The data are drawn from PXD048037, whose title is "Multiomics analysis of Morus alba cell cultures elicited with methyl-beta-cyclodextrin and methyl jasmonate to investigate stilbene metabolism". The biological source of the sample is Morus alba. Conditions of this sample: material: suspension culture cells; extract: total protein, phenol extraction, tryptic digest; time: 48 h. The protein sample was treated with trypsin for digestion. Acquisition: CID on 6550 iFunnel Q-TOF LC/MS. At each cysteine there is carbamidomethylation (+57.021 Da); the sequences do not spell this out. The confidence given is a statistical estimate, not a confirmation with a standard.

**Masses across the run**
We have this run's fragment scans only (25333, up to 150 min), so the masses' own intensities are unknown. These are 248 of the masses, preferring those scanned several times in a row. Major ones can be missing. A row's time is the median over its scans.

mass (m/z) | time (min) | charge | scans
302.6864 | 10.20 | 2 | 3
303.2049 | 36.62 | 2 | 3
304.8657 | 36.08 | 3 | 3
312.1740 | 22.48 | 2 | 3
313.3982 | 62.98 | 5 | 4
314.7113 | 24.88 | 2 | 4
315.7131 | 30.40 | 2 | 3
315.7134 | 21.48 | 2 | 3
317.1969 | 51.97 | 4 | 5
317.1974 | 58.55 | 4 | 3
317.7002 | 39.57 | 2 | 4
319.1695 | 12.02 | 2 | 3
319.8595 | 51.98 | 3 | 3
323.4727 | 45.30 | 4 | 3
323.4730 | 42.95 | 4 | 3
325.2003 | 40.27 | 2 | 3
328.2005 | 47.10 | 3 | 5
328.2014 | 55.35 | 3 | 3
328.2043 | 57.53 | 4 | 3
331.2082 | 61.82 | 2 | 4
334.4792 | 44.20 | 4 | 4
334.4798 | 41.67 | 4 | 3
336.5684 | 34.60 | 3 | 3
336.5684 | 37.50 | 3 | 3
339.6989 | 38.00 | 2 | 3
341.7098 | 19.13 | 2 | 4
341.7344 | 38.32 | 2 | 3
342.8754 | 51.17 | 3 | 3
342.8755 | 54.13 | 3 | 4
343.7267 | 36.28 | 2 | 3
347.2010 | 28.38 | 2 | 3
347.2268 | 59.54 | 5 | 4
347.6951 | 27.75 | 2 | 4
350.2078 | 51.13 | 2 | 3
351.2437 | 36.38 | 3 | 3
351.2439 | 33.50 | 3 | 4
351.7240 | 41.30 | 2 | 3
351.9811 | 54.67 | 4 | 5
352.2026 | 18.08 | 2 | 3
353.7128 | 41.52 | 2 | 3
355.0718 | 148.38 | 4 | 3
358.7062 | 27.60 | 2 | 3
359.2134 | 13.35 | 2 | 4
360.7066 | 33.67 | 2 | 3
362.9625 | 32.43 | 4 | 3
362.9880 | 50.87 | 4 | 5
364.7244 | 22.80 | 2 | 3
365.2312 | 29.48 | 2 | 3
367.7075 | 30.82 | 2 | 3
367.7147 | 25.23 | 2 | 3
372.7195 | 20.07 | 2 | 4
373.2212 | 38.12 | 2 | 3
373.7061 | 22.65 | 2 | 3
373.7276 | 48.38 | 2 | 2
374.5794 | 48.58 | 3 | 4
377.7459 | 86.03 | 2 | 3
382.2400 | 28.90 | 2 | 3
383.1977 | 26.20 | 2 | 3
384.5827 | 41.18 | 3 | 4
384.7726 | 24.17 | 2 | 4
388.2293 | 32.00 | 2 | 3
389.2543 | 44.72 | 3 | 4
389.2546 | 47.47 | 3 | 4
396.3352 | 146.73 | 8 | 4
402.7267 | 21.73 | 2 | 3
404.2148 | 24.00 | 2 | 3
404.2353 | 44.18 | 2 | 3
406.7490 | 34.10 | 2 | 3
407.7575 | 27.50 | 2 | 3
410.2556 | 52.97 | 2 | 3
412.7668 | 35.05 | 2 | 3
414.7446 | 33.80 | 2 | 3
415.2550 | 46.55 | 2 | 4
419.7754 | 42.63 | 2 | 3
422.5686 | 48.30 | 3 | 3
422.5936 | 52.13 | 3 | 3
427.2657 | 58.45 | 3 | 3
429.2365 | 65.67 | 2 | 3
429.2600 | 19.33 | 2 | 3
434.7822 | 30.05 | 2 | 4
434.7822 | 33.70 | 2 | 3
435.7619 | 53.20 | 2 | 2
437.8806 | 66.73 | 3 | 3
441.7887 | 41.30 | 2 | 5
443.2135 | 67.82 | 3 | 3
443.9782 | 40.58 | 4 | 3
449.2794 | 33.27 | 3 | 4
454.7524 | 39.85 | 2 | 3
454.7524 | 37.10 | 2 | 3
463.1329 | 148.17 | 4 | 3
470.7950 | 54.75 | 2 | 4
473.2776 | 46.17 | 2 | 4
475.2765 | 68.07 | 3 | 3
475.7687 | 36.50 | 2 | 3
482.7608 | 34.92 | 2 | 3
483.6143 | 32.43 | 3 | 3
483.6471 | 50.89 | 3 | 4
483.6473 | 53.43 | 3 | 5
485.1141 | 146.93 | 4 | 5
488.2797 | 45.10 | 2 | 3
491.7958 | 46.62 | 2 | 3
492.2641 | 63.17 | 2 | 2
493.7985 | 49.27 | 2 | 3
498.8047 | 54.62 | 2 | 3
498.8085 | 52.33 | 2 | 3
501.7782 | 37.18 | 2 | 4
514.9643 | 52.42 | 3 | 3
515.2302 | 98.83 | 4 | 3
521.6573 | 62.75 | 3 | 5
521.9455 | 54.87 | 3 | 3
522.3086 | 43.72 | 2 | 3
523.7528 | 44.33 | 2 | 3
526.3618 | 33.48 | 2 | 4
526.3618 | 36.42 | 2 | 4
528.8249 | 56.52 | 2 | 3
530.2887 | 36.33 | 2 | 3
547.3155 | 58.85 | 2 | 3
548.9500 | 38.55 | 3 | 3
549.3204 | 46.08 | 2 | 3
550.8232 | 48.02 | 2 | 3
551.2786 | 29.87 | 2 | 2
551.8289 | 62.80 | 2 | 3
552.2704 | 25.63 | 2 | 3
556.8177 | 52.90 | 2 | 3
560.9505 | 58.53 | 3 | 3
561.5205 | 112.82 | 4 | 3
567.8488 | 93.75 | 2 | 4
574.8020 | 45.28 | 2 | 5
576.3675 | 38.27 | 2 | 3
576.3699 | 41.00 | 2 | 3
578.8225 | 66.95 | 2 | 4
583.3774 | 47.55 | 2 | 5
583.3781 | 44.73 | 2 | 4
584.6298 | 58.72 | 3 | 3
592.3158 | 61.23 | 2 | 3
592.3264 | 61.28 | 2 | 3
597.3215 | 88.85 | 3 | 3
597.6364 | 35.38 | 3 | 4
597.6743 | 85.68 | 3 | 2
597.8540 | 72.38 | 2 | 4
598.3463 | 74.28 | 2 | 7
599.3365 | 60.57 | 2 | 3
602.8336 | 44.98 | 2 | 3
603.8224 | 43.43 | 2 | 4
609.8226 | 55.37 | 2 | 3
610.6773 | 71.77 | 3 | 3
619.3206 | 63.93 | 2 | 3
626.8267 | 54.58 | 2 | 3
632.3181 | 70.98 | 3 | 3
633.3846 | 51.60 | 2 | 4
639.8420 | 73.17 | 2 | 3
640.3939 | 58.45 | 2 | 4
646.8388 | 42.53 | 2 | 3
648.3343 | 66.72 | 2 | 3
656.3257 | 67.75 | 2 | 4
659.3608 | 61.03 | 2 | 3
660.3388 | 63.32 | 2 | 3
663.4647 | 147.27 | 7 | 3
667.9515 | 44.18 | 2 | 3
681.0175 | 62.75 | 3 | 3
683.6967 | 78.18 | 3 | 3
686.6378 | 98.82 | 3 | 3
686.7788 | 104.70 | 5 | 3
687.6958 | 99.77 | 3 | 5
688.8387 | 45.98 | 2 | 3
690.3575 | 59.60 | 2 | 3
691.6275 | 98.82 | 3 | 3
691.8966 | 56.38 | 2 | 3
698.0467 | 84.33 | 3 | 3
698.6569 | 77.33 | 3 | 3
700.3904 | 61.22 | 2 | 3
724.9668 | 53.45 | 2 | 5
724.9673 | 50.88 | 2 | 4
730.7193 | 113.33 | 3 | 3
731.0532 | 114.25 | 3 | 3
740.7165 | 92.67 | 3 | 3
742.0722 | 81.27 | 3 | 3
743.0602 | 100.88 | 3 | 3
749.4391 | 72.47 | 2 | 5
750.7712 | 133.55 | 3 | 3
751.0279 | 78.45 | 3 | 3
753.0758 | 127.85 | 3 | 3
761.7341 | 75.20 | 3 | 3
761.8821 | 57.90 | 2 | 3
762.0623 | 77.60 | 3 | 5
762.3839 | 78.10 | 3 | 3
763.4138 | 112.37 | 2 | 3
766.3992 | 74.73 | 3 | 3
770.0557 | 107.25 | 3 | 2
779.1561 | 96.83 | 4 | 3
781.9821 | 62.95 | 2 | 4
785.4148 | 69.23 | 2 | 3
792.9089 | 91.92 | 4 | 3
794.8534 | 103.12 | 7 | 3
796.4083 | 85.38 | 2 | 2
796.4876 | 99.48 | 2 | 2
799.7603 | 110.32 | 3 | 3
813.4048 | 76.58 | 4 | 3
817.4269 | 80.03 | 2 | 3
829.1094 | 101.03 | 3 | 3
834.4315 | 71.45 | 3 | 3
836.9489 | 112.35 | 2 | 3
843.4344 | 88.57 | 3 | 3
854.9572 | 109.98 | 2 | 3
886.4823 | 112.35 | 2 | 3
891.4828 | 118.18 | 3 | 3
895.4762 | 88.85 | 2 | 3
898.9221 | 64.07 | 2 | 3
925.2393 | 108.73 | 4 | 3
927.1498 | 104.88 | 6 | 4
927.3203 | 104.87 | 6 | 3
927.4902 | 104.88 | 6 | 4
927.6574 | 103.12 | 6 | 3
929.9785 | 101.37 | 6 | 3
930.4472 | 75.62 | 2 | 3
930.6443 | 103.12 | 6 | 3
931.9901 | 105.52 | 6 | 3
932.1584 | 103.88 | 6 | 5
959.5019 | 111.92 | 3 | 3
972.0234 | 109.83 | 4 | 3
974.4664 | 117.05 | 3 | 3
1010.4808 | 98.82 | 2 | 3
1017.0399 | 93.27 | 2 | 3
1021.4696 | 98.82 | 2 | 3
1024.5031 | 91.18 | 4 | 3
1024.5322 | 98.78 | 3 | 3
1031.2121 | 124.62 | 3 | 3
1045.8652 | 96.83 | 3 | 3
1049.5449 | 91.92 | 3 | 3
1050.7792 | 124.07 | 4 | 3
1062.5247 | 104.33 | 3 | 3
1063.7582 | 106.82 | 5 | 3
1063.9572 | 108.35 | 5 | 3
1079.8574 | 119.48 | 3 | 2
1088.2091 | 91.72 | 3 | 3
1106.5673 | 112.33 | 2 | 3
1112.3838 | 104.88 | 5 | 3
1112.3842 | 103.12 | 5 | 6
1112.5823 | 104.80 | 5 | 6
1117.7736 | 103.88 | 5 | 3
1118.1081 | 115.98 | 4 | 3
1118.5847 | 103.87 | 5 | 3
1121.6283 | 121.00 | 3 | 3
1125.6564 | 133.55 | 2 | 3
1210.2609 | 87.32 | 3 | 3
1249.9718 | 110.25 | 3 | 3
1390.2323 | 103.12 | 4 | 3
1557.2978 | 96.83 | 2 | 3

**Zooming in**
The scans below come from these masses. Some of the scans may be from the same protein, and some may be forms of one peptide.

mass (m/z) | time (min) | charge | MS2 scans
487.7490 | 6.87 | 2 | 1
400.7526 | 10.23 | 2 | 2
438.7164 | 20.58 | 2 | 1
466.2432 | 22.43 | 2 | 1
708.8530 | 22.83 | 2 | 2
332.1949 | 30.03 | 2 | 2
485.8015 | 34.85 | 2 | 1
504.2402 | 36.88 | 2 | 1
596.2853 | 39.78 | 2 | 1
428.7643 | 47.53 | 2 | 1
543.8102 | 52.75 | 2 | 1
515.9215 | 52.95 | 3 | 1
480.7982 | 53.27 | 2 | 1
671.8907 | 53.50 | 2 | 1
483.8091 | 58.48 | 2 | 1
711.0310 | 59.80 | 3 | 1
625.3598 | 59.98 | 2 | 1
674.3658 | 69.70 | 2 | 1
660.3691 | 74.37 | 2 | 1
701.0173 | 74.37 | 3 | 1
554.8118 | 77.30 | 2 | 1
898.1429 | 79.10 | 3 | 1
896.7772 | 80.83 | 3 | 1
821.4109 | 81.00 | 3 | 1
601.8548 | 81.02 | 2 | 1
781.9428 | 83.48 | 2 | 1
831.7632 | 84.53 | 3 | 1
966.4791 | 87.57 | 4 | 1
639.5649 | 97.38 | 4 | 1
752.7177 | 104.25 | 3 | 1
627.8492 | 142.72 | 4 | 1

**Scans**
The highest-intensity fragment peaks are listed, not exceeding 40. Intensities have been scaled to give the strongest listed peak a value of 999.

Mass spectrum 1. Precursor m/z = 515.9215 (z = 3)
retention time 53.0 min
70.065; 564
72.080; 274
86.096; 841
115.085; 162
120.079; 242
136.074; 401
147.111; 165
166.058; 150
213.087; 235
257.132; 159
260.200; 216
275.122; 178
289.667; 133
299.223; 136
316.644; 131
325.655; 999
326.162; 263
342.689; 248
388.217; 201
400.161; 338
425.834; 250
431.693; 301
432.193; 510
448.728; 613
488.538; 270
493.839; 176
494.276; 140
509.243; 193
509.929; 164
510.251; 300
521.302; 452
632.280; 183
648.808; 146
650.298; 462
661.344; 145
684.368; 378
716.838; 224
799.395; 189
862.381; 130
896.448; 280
Candidate sequences:
- LHHFDPDYFNIK | 99%
From: Eukaryotic translation initiation factor 3 subunit I (L484_004610, W9SJS4, Morus notabilis)
Peak labels:
70.065 imm. P
86.096 imm. L/I
120.079 imm. F
136.074 imm. Y
147.111 y1
213.087 int(DP)
275.122 int(HH)
325.655 b5^2
342.689 y5^2
400.161 int(HFD)
431.693 b7^2
448.728 y7^2
521.302 y4
650.298 b5
684.368 y5
716.838 y11^2
799.395 y6
862.381 b7
896.448 y7

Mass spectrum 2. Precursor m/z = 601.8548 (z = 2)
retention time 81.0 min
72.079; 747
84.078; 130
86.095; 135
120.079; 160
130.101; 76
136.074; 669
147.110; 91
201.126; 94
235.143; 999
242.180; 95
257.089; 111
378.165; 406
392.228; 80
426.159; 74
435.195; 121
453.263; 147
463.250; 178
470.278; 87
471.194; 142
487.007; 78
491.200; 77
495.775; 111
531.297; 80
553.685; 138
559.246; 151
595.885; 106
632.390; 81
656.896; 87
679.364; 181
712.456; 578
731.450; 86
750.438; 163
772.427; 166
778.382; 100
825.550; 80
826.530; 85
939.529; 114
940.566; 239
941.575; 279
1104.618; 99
Candidate sequences:
- VYDIPIELLK | 90%
From: Rubber elongation factor (C9E7B4, Morus alba)
Peak labels:
72.079 imm. V
86.095 imm. L/I
136.074 imm. Y
147.110 y1
235.143 a2
378.165 b3
712.456 y6
825.550 y7
940.566 y8
941.575 y8 13C

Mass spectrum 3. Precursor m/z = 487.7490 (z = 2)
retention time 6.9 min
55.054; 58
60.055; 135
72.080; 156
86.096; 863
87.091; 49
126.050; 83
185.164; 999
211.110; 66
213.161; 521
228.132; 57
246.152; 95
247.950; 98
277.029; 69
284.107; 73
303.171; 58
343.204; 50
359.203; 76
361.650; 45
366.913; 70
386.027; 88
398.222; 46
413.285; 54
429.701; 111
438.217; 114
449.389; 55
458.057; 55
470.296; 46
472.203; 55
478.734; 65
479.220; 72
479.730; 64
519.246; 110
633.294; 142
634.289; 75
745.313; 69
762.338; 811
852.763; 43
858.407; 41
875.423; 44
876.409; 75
Candidate sequences:
- VIENSEGAR | 99%
From: Heat shock 70 kDa protein, mitochondrial (L484_014800, W9SKK5, Morus notabilis)
Peak labels:
72.080 imm. V
86.096 imm. L/I
185.164 a2
213.161 b2
246.152 y2
429.701 y8-17^2
438.217 y8^2
478.734 precursor-18^2
519.246 y5
633.294 y6
745.313 y7-17
762.338 y7
858.407 y8-17
875.423 y8

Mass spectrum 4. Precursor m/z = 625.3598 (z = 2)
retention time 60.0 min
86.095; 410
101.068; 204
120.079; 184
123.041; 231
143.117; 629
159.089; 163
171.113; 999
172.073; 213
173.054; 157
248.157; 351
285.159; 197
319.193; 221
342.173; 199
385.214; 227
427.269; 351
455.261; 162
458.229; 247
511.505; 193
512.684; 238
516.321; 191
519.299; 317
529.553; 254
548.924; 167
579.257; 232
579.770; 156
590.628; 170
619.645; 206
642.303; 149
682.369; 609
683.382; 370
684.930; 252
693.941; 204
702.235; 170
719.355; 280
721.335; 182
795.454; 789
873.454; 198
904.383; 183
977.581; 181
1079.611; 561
Candidate sequences:
- AVGNLLYTVATK | 99%
From: glutamine--tRNA ligase (L484_004468, W9RVG7, Morus notabilis)
Peak labels:
86.095 imm. L/I
143.117 a2
171.113 b2
248.157 y2
319.193 y3
342.173 b4
455.261 b5
519.299 y5
682.369 y6
795.454 y7
1079.611 y10

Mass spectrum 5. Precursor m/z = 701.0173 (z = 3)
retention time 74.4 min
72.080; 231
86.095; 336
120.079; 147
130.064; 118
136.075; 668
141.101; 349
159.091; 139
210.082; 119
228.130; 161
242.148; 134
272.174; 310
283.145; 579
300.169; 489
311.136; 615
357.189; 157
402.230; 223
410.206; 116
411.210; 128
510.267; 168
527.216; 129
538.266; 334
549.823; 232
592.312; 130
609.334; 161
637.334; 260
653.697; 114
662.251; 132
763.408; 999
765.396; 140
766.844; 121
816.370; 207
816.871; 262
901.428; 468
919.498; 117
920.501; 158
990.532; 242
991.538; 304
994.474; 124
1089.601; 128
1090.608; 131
Candidate sequences:
- IWGIVGDQWSSFEGHPSAK | 90%
From: Acid phosphatase 1 (L484_015858, W9QWY6, Morus notabilis)
Peak labels:
72.080 imm. V
86.095 imm. L/I
120.079 imm. F
159.091 imm. W
272.174 a2
300.169 b2
357.189 b3
402.230 y4
766.844 y14^2
816.370 y15^2
816.871 y15^2 13C
901.428 y17^2
994.474 y18^2

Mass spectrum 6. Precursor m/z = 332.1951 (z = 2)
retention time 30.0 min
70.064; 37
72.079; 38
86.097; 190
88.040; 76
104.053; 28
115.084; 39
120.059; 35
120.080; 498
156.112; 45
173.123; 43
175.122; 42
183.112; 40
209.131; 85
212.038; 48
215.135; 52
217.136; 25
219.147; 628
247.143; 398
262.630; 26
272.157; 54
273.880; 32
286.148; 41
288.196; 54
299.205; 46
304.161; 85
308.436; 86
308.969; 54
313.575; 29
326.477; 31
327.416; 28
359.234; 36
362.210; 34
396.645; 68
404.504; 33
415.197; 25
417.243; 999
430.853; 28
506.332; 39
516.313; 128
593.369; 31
Candidate sequences: unknown

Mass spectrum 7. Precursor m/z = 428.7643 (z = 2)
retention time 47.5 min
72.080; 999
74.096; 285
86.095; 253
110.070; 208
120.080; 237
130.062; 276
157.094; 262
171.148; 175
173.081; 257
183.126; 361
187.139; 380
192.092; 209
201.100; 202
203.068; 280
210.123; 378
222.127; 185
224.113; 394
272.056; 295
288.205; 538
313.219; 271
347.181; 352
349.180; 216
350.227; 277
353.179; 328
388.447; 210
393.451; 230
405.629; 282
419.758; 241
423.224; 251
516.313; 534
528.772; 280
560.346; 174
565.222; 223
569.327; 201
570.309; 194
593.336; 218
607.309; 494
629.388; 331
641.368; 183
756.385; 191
Candidate sequences:
- (fo)-KALIDIR | 85%
- none of these | 15%
From: Heat shock 70 kDa protein, mitochondrial (L484_014800, W9SKK5, Morus notabilis)
Peak labels:
86.095 imm. L/I
157.094 b1
210.123 b2-18
288.205 y2
313.219 a3
419.758 precursor-18^2
516.313 y4
569.327 b5
629.388 y5

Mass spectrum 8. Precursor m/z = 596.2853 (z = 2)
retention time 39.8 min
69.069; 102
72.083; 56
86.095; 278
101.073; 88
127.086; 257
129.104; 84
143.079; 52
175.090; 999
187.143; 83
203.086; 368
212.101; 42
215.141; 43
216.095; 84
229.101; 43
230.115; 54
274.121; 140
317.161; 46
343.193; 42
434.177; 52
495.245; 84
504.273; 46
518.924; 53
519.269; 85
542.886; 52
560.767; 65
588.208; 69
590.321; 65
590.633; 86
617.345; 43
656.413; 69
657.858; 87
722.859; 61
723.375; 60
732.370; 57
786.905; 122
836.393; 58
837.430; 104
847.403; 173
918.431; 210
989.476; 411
Candidate sequences:
- AMAADDIDEIK | 99%
From: Heat shock 70 kDa protein, mitochondrial (L484_014800, W9SKK5, Morus notabilis)
Peak labels:
86.095 imm. L/I
175.090 a2
203.086 b2
274.121 b3
495.245 y9^2
504.273 y4
560.767 y10^2
617.345 y5
732.370 y6
847.403 y7
918.431 y8
989.476 y9

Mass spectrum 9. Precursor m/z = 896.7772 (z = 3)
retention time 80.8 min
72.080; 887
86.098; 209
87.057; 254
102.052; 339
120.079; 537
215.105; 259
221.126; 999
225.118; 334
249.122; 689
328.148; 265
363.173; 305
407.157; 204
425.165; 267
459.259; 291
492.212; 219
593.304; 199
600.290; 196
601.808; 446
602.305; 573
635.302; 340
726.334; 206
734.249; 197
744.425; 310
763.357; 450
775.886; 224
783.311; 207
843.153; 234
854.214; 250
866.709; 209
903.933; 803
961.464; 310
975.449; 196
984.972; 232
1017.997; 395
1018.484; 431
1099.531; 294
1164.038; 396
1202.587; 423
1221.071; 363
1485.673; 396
Candidate sequences:
- ELDGIHYEIQATDPTEMDLEVLR with an M+1 precursor | 45%
- none of these | 55%
From: Actin-depolymerizing factor (L484_021423, W9SE02, Morus notabilis), if the peptide is right
Peak labels:
72.080 imm. V
86.098 imm. L/I
102.052 a1
225.118 b2-18
328.148 int(PTE)
593.304 y10-17^2
601.808 y10^2
602.305 y10^2 13C
635.302 b11^2
744.425 y6
1202.587 y10
1485.673 b13

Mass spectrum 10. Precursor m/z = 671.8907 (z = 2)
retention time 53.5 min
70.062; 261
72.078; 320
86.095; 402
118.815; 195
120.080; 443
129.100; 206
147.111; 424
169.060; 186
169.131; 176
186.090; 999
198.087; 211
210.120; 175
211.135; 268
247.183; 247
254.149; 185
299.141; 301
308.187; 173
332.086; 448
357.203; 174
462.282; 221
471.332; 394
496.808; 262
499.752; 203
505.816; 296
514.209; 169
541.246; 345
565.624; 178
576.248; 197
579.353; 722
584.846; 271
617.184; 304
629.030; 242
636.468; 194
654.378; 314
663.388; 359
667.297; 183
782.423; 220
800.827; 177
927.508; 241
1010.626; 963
Candidate sequences:
- ANFPLTLDKPVK | 50%
- none of these | 50%
From: Polyphenol oxidase (L484_012131, W9RDC2, Morus notabilis), if the peptide is right
Peak labels:
72.078 imm. V
86.095 imm. L/I
120.080 imm. F
147.111 y1
169.060 b2-17
186.090 b2
471.332 y4
496.808 y9-18^2
505.816 y9^2
579.353 y10^2
663.388 precursor-17^2
1010.626 y9

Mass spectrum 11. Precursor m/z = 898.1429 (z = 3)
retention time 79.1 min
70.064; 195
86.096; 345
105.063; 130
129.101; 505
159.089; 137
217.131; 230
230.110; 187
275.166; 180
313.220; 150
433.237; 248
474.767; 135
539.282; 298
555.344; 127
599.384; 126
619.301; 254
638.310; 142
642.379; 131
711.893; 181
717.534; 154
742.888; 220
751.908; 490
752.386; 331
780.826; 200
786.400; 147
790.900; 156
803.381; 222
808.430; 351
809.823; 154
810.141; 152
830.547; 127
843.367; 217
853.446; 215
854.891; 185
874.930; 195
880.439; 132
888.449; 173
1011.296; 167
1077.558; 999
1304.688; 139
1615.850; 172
Candidate sequences:
- AKIELSSTSQTEINLPFITADASGAK | 90%
From: Heat shock 70 kDa protein, mitochondrial (L484_014800, W9SKK5, Morus notabilis)
Peak labels:
70.064 imm. P
86.096 imm. L/I
129.101 y1-18
313.220 b3
433.237 y5
539.282 y11^2
555.344 b5
619.301 y7
642.379 b6
742.888 b14-18^2
808.430 b15^2
888.449 y17^2
1077.558 y11
1304.688 y13
1615.850 b15

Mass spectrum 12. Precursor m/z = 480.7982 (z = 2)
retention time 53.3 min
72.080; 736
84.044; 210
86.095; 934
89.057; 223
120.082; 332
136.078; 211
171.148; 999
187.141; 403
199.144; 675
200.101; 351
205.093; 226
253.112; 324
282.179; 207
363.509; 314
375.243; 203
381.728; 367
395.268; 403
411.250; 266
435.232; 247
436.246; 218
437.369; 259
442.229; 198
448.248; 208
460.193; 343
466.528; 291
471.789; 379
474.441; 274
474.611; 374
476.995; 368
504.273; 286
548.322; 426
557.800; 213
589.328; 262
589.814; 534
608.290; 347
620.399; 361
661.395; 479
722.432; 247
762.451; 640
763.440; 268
Candidate sequences:
- VVTLLYPR | 99%
From: Putative quinone-oxidoreductase-like protein (L484_015811, W9RDN0, Morus notabilis)
Peak labels:
72.080 imm. V
86.095 imm. L/I
136.078 imm. Y
171.148 a2
199.144 b2
282.179 b3-18
381.728 y6^2
395.268 b4-18
435.232 y3
471.789 precursor-18^2
548.322 y4
661.395 y5
762.451 y6

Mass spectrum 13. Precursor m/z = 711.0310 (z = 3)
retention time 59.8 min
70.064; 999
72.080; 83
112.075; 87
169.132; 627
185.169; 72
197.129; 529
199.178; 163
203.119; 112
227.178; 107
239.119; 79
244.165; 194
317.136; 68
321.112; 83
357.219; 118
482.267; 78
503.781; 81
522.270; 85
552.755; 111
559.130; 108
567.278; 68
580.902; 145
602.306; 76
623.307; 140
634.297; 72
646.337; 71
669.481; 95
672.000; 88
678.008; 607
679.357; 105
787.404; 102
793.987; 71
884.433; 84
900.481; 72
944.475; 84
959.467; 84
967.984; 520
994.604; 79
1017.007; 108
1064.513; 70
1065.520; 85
Candidate sequences:
- VPPAVNQVECHLTWQQPK | 60%
- none of these | 40%
From: Aldo-keto reductase family 4 member C10 (L484_016980, W9QG57, Morus notabilis), if the peptide is right
Peak labels:
70.064 imm. P
72.080 imm. V
169.132 a2
197.129 b2
244.165 y2
678.008 y17^3
787.404 y6
900.481 y7
944.475 b16^2
959.467 y16-17^2
967.984 y16^2

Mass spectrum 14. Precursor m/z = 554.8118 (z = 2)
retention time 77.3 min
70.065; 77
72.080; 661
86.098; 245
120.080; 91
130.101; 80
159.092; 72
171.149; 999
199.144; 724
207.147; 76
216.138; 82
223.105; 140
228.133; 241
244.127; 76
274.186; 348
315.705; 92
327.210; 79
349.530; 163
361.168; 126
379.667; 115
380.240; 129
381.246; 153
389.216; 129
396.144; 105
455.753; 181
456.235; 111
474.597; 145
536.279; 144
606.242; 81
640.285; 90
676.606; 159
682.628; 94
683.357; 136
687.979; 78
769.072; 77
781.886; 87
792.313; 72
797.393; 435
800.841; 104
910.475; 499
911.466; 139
Candidate sequences:
- VVINFFDVR | 99%
From: Eukaryotic translation initiation factor 3 subunit B (L484_007145, W9S9Y5, Morus notabilis)
Peak labels:
72.080 imm. V
86.098 imm. L/I
120.080 imm. F
171.149 a2
199.144 b2
228.133 int(IN)
274.186 y2
389.216 y3
536.279 y4
683.357 y5
797.393 y6
910.475 y7

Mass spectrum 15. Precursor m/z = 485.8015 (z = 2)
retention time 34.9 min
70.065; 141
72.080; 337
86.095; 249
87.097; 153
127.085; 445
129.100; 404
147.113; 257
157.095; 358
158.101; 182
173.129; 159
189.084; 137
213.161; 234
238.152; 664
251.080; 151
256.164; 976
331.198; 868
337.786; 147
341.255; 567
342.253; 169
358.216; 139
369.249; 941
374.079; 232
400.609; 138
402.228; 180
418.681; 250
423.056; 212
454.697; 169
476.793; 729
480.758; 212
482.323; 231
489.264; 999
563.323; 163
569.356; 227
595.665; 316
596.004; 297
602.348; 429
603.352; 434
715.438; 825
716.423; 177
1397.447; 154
Candidate sequences:
- GVVLDNLLK | 40%
- none of these | 60%
From: Glutamate receptor (L484_008861, W9RG09, Morus notabilis), if the peptide is right
Peak labels:
72.080 imm. V
86.095 imm. L/I
129.100 a2
147.113 y1
157.095 b2
238.152 b3-18
256.164 b3
341.255 a4
358.216 y6^2
369.249 b4
476.793 precursor-18^2
602.348 y5
715.438 y6

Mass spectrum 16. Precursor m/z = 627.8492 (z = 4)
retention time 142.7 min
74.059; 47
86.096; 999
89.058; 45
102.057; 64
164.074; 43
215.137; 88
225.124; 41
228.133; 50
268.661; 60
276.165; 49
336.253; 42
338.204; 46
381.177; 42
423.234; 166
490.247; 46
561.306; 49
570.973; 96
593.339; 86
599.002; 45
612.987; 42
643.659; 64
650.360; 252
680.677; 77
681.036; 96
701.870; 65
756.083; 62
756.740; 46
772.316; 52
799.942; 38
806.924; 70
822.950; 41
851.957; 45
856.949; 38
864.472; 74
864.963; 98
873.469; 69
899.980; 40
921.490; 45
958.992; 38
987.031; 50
Candidate sequences:
- ELLLLDVTPLSLGIETLGGIFTR and a potassium ion in place of a proton (+37.956 Da), position not fixed by the fragments | 40%
- none of these | 60%
From: Heat shock 70 kDa protein, mitochondrial (L484_014800, W9SKK5, Morus notabilis), if the peptide is right
Peak labels:
74.059 imm. T
86.096 imm. L/I
102.057 a1
215.137 a2
225.124 b2-18
228.133 int(LGG)
268.661 y4^2
276.165 y2
338.204 b3-18
423.234 y3
593.339 y5
650.360 y6
856.949 y16^2

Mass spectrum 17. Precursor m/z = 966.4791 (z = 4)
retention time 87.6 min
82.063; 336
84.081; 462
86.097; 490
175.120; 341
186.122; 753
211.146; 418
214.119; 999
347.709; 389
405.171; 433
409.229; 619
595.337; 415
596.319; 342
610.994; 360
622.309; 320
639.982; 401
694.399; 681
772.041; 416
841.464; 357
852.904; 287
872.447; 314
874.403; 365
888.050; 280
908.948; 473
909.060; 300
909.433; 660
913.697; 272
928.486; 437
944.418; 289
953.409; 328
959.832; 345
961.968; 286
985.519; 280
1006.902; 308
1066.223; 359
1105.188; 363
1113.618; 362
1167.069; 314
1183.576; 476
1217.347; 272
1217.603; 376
Candidate sequences:
- NVPIKFDVFINDEDDALTGPDKSEFAGSFVSVPHR | 90%
From: Polyphenol oxidase (L484_012131, W9RDC2, Morus notabilis)
Peak labels:
84.081 imm. K-17
86.097 imm. L/I
175.120 y1
186.122 a2
211.146 int(PI)
214.119 b2
347.709 y6^2
409.229 y3
595.337 y5
639.982 y18^3
694.399 y6
841.464 y7
908.948 y17^2
928.486 y8
961.968 precursor-18^4
985.519 y9

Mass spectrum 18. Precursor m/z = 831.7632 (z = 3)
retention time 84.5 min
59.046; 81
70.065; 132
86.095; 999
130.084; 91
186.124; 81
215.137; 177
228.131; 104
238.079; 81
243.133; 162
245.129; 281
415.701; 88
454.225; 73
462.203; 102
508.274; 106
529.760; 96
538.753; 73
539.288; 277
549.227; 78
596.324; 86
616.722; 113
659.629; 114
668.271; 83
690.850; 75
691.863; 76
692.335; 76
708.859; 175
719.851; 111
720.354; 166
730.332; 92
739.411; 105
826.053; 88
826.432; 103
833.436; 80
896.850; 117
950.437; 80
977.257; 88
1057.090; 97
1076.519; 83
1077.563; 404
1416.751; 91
Candidate sequences:
- IELSSTSQTEINLPFITADASGAK | 60%
- none of these | 40%
From: Heat shock 70 kDa protein, mitochondrial (L484_014800, W9SKK5, Morus notabilis), if the peptide is right
Peak labels:
70.065 imm. P
86.095 imm. L/I
130.084 y1-17
215.137 a2
243.133 b2
245.129 int(PF)
539.288 y11^2
720.354 y8
833.436 y9
1076.519 b10
1077.563 y11

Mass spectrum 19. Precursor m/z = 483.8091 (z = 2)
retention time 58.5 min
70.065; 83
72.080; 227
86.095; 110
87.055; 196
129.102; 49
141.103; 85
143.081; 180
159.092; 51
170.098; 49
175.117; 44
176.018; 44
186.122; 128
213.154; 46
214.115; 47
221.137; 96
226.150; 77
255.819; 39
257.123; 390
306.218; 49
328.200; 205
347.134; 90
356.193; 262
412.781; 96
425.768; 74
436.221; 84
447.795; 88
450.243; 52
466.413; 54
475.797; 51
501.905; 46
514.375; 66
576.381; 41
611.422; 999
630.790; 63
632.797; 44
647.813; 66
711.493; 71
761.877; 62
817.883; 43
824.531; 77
Candidate sequences:
- AANVPLLLR | 98%
From: S-formylglutathione hydrolase (L484_000148, W9SN39, Morus notabilis)
Peak labels:
70.065 imm. P
72.080 imm. V
86.095 imm. L/I
87.055 imm. N
143.081 b2
175.117 y1
257.123 b3
306.218 y5^2
356.193 b4
436.221 b5-17
514.375 y4
611.422 y5
824.531 y7

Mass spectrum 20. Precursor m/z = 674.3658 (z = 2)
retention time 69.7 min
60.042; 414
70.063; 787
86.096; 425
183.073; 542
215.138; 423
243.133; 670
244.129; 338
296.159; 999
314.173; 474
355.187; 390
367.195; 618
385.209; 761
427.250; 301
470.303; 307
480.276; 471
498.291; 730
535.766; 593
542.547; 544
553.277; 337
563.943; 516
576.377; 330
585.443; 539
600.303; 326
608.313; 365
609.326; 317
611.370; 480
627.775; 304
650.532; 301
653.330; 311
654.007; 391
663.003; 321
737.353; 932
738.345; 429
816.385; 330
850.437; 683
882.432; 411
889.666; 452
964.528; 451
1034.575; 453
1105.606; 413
Candidate sequences:
- EIAALIETGAFGR | 99%
From: Putative 26S proteasome non-ATPase regulatory subunit 3 (L484_008359, W9S824, Morus notabilis)
Peak labels:
86.096 imm. L/I
215.138 a2
243.133 b2
296.159 b3-18
314.173 b3
367.195 b4-18
385.209 b4
480.276 b5-18
498.291 b5
608.313 y6
611.370 b6
737.353 y7
850.437 y8
1034.575 y10
1105.606 y11

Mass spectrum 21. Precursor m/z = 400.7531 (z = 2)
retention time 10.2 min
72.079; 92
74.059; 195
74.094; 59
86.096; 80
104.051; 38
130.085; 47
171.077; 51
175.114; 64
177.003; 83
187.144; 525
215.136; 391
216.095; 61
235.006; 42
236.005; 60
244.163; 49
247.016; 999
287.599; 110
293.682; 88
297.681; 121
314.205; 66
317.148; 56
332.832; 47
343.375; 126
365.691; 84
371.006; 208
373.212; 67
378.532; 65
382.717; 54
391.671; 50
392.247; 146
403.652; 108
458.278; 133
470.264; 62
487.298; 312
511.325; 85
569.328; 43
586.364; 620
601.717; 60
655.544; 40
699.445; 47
Candidate sequences:
- TLVSRPK | 90%
From: Polyphenol oxidase (L484_012131, W9RDC2, Morus notabilis)
Peak labels:
72.079 imm. V
74.059 a1
86.096 imm. L/I
130.085 y1-17
187.144 a2
215.136 b2
244.163 y2
293.682 y5^2
314.205 b3
470.264 y4-17
487.298 y4
569.328 y5-17
586.364 y5
699.445 y6

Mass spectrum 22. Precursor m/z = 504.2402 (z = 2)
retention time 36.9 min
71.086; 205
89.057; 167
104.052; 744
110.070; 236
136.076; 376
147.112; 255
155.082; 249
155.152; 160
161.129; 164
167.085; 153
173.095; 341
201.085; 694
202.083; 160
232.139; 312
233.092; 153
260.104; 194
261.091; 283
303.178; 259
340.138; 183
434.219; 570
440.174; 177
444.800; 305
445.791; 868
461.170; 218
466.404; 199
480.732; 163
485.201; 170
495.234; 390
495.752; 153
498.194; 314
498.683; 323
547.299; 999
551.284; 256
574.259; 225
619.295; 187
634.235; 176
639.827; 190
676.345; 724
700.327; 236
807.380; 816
Candidate sequences:
- AEMELMAGR | 90%
From: Aspartate aminotransferase (L484_014455, W9QJN2, Morus notabilis)
Peak labels:
104.052 imm. M
173.095 a2
201.085 b2
232.139 y2
260.104 int(MAG)
261.091 int(EM)
303.178 y3
434.219 y4
461.170 b4
495.234 precursor-18^2
547.299 y5
574.259 b5
676.345 y6
807.380 y7

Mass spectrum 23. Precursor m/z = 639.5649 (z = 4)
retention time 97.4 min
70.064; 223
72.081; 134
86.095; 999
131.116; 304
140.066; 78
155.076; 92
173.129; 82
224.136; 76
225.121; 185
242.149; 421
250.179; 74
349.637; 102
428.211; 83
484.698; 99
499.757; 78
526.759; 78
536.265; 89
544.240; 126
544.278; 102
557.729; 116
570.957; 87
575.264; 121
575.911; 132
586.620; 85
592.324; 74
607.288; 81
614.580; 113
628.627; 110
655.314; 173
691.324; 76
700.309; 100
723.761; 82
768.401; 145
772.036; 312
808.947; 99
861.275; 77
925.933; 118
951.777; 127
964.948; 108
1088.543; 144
Candidate sequences:
- LQPGYDHSYFFIATFIDDHIR | 60%
- none of these | 40%
From: S-formylglutathione hydrolase (L484_000148, W9SN39, Morus notabilis), if the peptide is right
Peak labels:
70.064 imm. P
86.095 imm. L/I
224.136 b2-18
225.121 b2-17
242.149 b2
499.757 y8-18^2
544.278 y9^2
655.314 y5
768.401 y6
772.036 y19^3

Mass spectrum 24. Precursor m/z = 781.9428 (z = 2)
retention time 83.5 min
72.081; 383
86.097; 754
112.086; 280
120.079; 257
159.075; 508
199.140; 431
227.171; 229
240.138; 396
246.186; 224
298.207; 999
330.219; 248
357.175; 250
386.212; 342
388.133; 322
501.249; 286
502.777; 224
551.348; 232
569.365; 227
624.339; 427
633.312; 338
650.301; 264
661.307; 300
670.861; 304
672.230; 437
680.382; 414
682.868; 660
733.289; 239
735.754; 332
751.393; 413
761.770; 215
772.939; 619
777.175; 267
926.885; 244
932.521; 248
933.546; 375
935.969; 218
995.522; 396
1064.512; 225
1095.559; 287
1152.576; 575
Candidate sequences:
- VVVLGTGWAGTSFLR | 90%
From: NADH:ubiquinone reductase (non-electrogenic) (L484_002774, W9QEJ3, Morus notabilis)
Peak labels:
72.081 imm. V
86.097 imm. L/I
112.086 imm. R-17
120.079 imm. F
159.075 int(GT)
551.348 b6-18
569.365 b6
682.868 y13^2
772.939 precursor-18^2
1095.559 y10
1152.576 y11

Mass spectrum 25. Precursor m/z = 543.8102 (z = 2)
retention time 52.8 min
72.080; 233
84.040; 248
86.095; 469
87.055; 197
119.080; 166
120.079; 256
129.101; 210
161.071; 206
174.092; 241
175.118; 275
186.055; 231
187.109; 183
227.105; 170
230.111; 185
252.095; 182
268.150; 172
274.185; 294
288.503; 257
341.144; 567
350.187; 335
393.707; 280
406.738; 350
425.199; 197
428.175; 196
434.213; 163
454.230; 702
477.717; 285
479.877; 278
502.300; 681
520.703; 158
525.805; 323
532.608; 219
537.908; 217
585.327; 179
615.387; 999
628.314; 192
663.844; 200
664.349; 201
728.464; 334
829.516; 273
Candidate sequences:
- EGATLIEVVR | 99%
From: Malic enzyme (L484_006551, W9SLQ6, Morus notabilis)
Peak labels:
72.080 imm. V
86.095 imm. L/I
175.118 y1
230.111 a3
274.185 y2
341.144 b4-18
454.230 b5-18
502.300 y4
585.327 b6
615.387 y5
728.464 y6
829.516 y7

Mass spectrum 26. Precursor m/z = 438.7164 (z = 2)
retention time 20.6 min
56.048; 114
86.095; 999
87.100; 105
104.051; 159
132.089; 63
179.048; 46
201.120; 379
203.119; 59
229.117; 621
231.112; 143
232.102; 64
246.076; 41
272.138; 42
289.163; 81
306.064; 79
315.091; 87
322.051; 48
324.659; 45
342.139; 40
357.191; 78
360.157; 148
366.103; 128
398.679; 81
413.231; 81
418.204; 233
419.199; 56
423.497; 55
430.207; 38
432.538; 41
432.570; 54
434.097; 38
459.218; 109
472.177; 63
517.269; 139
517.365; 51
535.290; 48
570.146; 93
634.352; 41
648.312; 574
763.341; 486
Candidate sequences:
- IDMVENR | 99%
From: argininosuccinate synthase (L484_002180, W9S1K2, Morus notabilis)
Peak labels:
86.095 imm. L/I
87.100 imm. L/I 13C
104.051 imm. M
201.120 a2
229.117 b2
272.138 y2-17
289.163 y2
324.659 y5^2
360.157 b3
418.204 y3
430.207 precursor-17^2
459.218 b4
517.269 y4
648.312 y5
763.341 y6

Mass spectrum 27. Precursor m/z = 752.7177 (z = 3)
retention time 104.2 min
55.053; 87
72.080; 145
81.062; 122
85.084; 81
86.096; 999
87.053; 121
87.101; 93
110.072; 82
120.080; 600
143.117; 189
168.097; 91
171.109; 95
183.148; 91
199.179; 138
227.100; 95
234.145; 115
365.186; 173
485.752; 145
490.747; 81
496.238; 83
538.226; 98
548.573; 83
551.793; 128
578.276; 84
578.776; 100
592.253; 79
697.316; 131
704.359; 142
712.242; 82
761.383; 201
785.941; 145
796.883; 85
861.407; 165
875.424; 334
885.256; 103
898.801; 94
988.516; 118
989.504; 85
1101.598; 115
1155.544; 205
Candidate sequences:
- AVANETGAFFFLINGPEIMSK | 90%
From: a variant or close relative of Cell division cycle protein 48-like protein (L484_024355, W9RWY6, Morus notabilis)
Peak labels:
72.080 imm. V
86.096 imm. L/I
120.080 imm. F
143.117 a2
227.100 int(PE)
234.145 y2
365.186 y3
485.752 y9-18^2
697.316 b8-17
704.359 y6
761.383 y7
861.407 b9
875.424 y8
988.516 y9
1101.598 y10
1155.544 b11

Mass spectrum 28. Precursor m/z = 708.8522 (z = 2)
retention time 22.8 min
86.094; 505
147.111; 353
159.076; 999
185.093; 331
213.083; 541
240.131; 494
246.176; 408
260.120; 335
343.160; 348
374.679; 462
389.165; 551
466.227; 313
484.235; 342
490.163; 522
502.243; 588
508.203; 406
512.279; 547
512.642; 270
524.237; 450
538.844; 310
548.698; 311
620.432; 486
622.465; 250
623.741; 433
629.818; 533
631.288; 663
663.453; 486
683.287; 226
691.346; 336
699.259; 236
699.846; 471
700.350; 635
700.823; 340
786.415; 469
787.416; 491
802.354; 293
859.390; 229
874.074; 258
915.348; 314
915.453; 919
Candidate sequences: unassigned

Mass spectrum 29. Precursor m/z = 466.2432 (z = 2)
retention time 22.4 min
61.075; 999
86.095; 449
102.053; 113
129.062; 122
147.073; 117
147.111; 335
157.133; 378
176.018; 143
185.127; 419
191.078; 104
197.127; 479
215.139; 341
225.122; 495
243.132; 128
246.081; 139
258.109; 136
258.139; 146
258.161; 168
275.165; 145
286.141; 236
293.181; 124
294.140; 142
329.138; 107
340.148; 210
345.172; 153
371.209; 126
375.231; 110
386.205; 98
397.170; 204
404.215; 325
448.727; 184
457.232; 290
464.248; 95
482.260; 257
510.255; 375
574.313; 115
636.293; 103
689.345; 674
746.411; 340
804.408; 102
Candidate sequences:
- ELDGLEQK | 98%
From: argininosuccinate synthase (L484_002180, W9S1K2, Morus notabilis)
Peak labels:
86.095 imm. L/I
102.053 a1
147.111 y1
215.139 a2
225.122 b2-18
243.132 b2
258.139 y2-17
275.165 y2
340.148 b3-18
345.172 y6^2
386.205 y3-18
397.170 b4-18
404.215 y3
457.232 precursor-18^2
510.255 b5-18
574.313 y5
689.345 y6

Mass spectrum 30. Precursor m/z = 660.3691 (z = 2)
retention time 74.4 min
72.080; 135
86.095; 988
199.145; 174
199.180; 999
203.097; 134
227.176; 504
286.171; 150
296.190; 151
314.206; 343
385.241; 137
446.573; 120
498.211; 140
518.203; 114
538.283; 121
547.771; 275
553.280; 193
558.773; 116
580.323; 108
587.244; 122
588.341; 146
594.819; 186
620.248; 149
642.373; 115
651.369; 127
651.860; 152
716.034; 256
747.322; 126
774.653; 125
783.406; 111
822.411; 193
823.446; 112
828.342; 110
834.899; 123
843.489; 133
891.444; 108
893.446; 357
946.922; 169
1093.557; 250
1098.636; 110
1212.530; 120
Candidate sequences:
- ILSLANEFSLGR | 90%
From: Leucine aminopeptidase (L484_017237, W9RR22, Morus notabilis)
Peak labels:
86.095 imm. L/I
199.180 a2
227.176 b2
314.206 b3
385.241 int(LSLA)
538.283 y10-18^2
594.819 y11-18^2
651.369 precursor-18^2
651.860 precursor-17^2
822.411 y7
893.446 y8
1093.557 y10

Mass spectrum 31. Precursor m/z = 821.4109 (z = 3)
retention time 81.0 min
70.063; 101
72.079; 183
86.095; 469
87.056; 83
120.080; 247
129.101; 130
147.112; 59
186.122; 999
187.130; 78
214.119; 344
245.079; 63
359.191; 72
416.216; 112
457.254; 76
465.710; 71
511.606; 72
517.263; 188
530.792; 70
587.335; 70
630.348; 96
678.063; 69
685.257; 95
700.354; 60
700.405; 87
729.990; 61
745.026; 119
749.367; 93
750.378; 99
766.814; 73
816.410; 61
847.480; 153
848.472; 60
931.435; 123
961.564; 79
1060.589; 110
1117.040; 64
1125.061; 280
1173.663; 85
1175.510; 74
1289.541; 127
Candidate sequences:
- NVPIKFDVFINDEDDALTGPDK | 99%
From: Polyphenol oxidase (L484_012131, W9RDC2, Morus notabilis)
Peak labels:
70.063 imm. P
72.079 imm. V
86.095 imm. L/I
87.056 a1
120.080 imm. F
129.101 y1-18
147.112 y1
186.122 a2
214.119 b2
245.079 int(DE)
359.191 y3
416.216 y4
457.254 b8^2
517.263 y5
530.792 b9^2
587.335 b10^2
630.348 y6
700.405 int(PIKFDV)
816.410 y8
931.435 y9
1060.589 b9
1125.061 y20^2
1173.663 b10
1175.510 y11
1289.541 y12

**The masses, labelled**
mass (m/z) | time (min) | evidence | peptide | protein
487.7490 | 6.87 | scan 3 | VIENSEGAR | Heat shock 70 kDa protein, mitochondrial (W9SKK5)
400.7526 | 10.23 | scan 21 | TLVSRPK | Polyphenol oxidase (W9RDC2)
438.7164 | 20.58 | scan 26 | IDMVENR | argininosuccinate synthase (W9S1K2)
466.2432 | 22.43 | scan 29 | ELDGLEQK | argininosuccinate synthase (W9S1K2)
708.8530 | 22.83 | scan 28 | unknown | -
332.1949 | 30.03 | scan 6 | unknown | -
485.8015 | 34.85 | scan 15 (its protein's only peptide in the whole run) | GVVLDNLLK (only a guess) | Glutamate receptor (W9RG09), if the peptide is right (rests on one peptide)
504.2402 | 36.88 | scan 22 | AEMELMAGR | Aspartate aminotransferase (W9QJN2)
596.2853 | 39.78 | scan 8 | AMAADDIDEIK | Heat shock 70 kDa protein, mitochondrial (W9SKK5)
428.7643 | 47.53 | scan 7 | (fo)-KALIDIR | Heat shock 70 kDa protein, mitochondrial (W9SKK5)
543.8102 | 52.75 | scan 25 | EGATLIEVVR | Malic enzyme (W9SLQ6)
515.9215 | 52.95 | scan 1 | LHHFDPDYFNIK | Eukaryotic translation initiation factor 3 subunit I (W9SJS4)
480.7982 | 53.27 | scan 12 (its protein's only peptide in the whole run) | VVTLLYPR | Putative quinone-oxidoreductase-like protein (W9RDN0) (rests on one peptide)
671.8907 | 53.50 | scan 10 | ANFPLTLDKPVK (uncertain) | Polyphenol oxidase (W9RDC2), if the peptide is right
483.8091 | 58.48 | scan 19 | AANVPLLLR | S-formylglutathione hydrolase (W9SN39)
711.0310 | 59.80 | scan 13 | VPPAVNQVECHLTWQQPK (uncertain) | Aldo-keto reductase family 4 member C10 (W9QG57), if the peptide is right
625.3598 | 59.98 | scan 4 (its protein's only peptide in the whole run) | AVGNLLYTVATK | glutamine--tRNA ligase (W9RVG7) (rests on one peptide)
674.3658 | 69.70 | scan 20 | EIAALIETGAFGR | Putative 26S proteasome non-ATPase regulatory subunit 3 (W9S824)
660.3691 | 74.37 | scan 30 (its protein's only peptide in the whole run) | ILSLANEFSLGR | Leucine aminopeptidase (W9RR22) (rests on one peptide)
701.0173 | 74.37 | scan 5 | IWGIVGDQWSSFEGHPSAK | Acid phosphatase 1 (W9QWY6)
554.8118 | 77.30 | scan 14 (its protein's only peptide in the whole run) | VVINFFDVR | Eukaryotic translation initiation factor 3 subunit B (W9S9Y5) (rests on one peptide)
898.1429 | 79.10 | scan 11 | AKIELSSTSQTEINLPFITADASGAK | Heat shock 70 kDa protein, mitochondrial (W9SKK5)
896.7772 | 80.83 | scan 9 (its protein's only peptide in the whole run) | ELDGIHYEIQATDPTEMDLEVLR with an M+1 precursor (only a guess) | Actin-depolymerizing factor (W9SE02), if the peptide is right (rests on one peptide)
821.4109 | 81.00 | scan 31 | NVPIKFDVFINDEDDALTGPDK | Polyphenol oxidase (W9RDC2)
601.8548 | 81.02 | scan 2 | VYDIPIELLK | Rubber elongation factor (C9E7B4)
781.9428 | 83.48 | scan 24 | VVVLGTGWAGTSFLR | NADH:ubiquinone reductase (non-electrogenic) (W9QEJ3)
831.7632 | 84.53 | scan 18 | IELSSTSQTEINLPFITADASGAK (uncertain) | Heat shock 70 kDa protein, mitochondrial (W9SKK5), if the peptide is right
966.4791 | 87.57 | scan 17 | NVPIKFDVFINDEDDALTGPDKSEFAGSFVSVPHR | Polyphenol oxidase (W9RDC2)
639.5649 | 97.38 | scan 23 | LQPGYDHSYFFIATFIDDHIR (uncertain) | S-formylglutathione hydrolase (W9SN39), if the peptide is right
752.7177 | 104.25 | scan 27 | AVANETGAFFFLINGPEIMSK | a variant or close relative of Cell division cycle protein 48-like protein (W9RWY6)
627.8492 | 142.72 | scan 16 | ELLLLDVTPLSLGIETLGGIFTR plus a potassium ion in place of a proton (+37.956 Da), site not determined (only a guess) | Heat shock 70 kDa protein, mitochondrial (W9SKK5), if the peptide is right

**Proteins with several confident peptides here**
- Scans 3, 7, 8 and 11: 4 peptides of Heat shock 70 kDa protein, mitochondrial (L484_014800, W9SKK5, Morus notabilis). These scans cover residues 77-85, 307-332, 568-574 and 613-623 of its 669 residues. Scans 16 and 18 may belong here too.
- Scans 17, 21 and 31: 3 peptides of Polyphenol oxidase (L484_012131, W9RDC2, Morus notabilis). These scans cover residues 482-488 and 513-547 of its 601 residues. Scan 10 may belong here too.
- Scans 26 and 29: 2 peptides of argininosuccinate synthase (L484_002180, W9S1K2, Morus notabilis). These scans cover residues 568-575 and 782-788 of its 925 residues.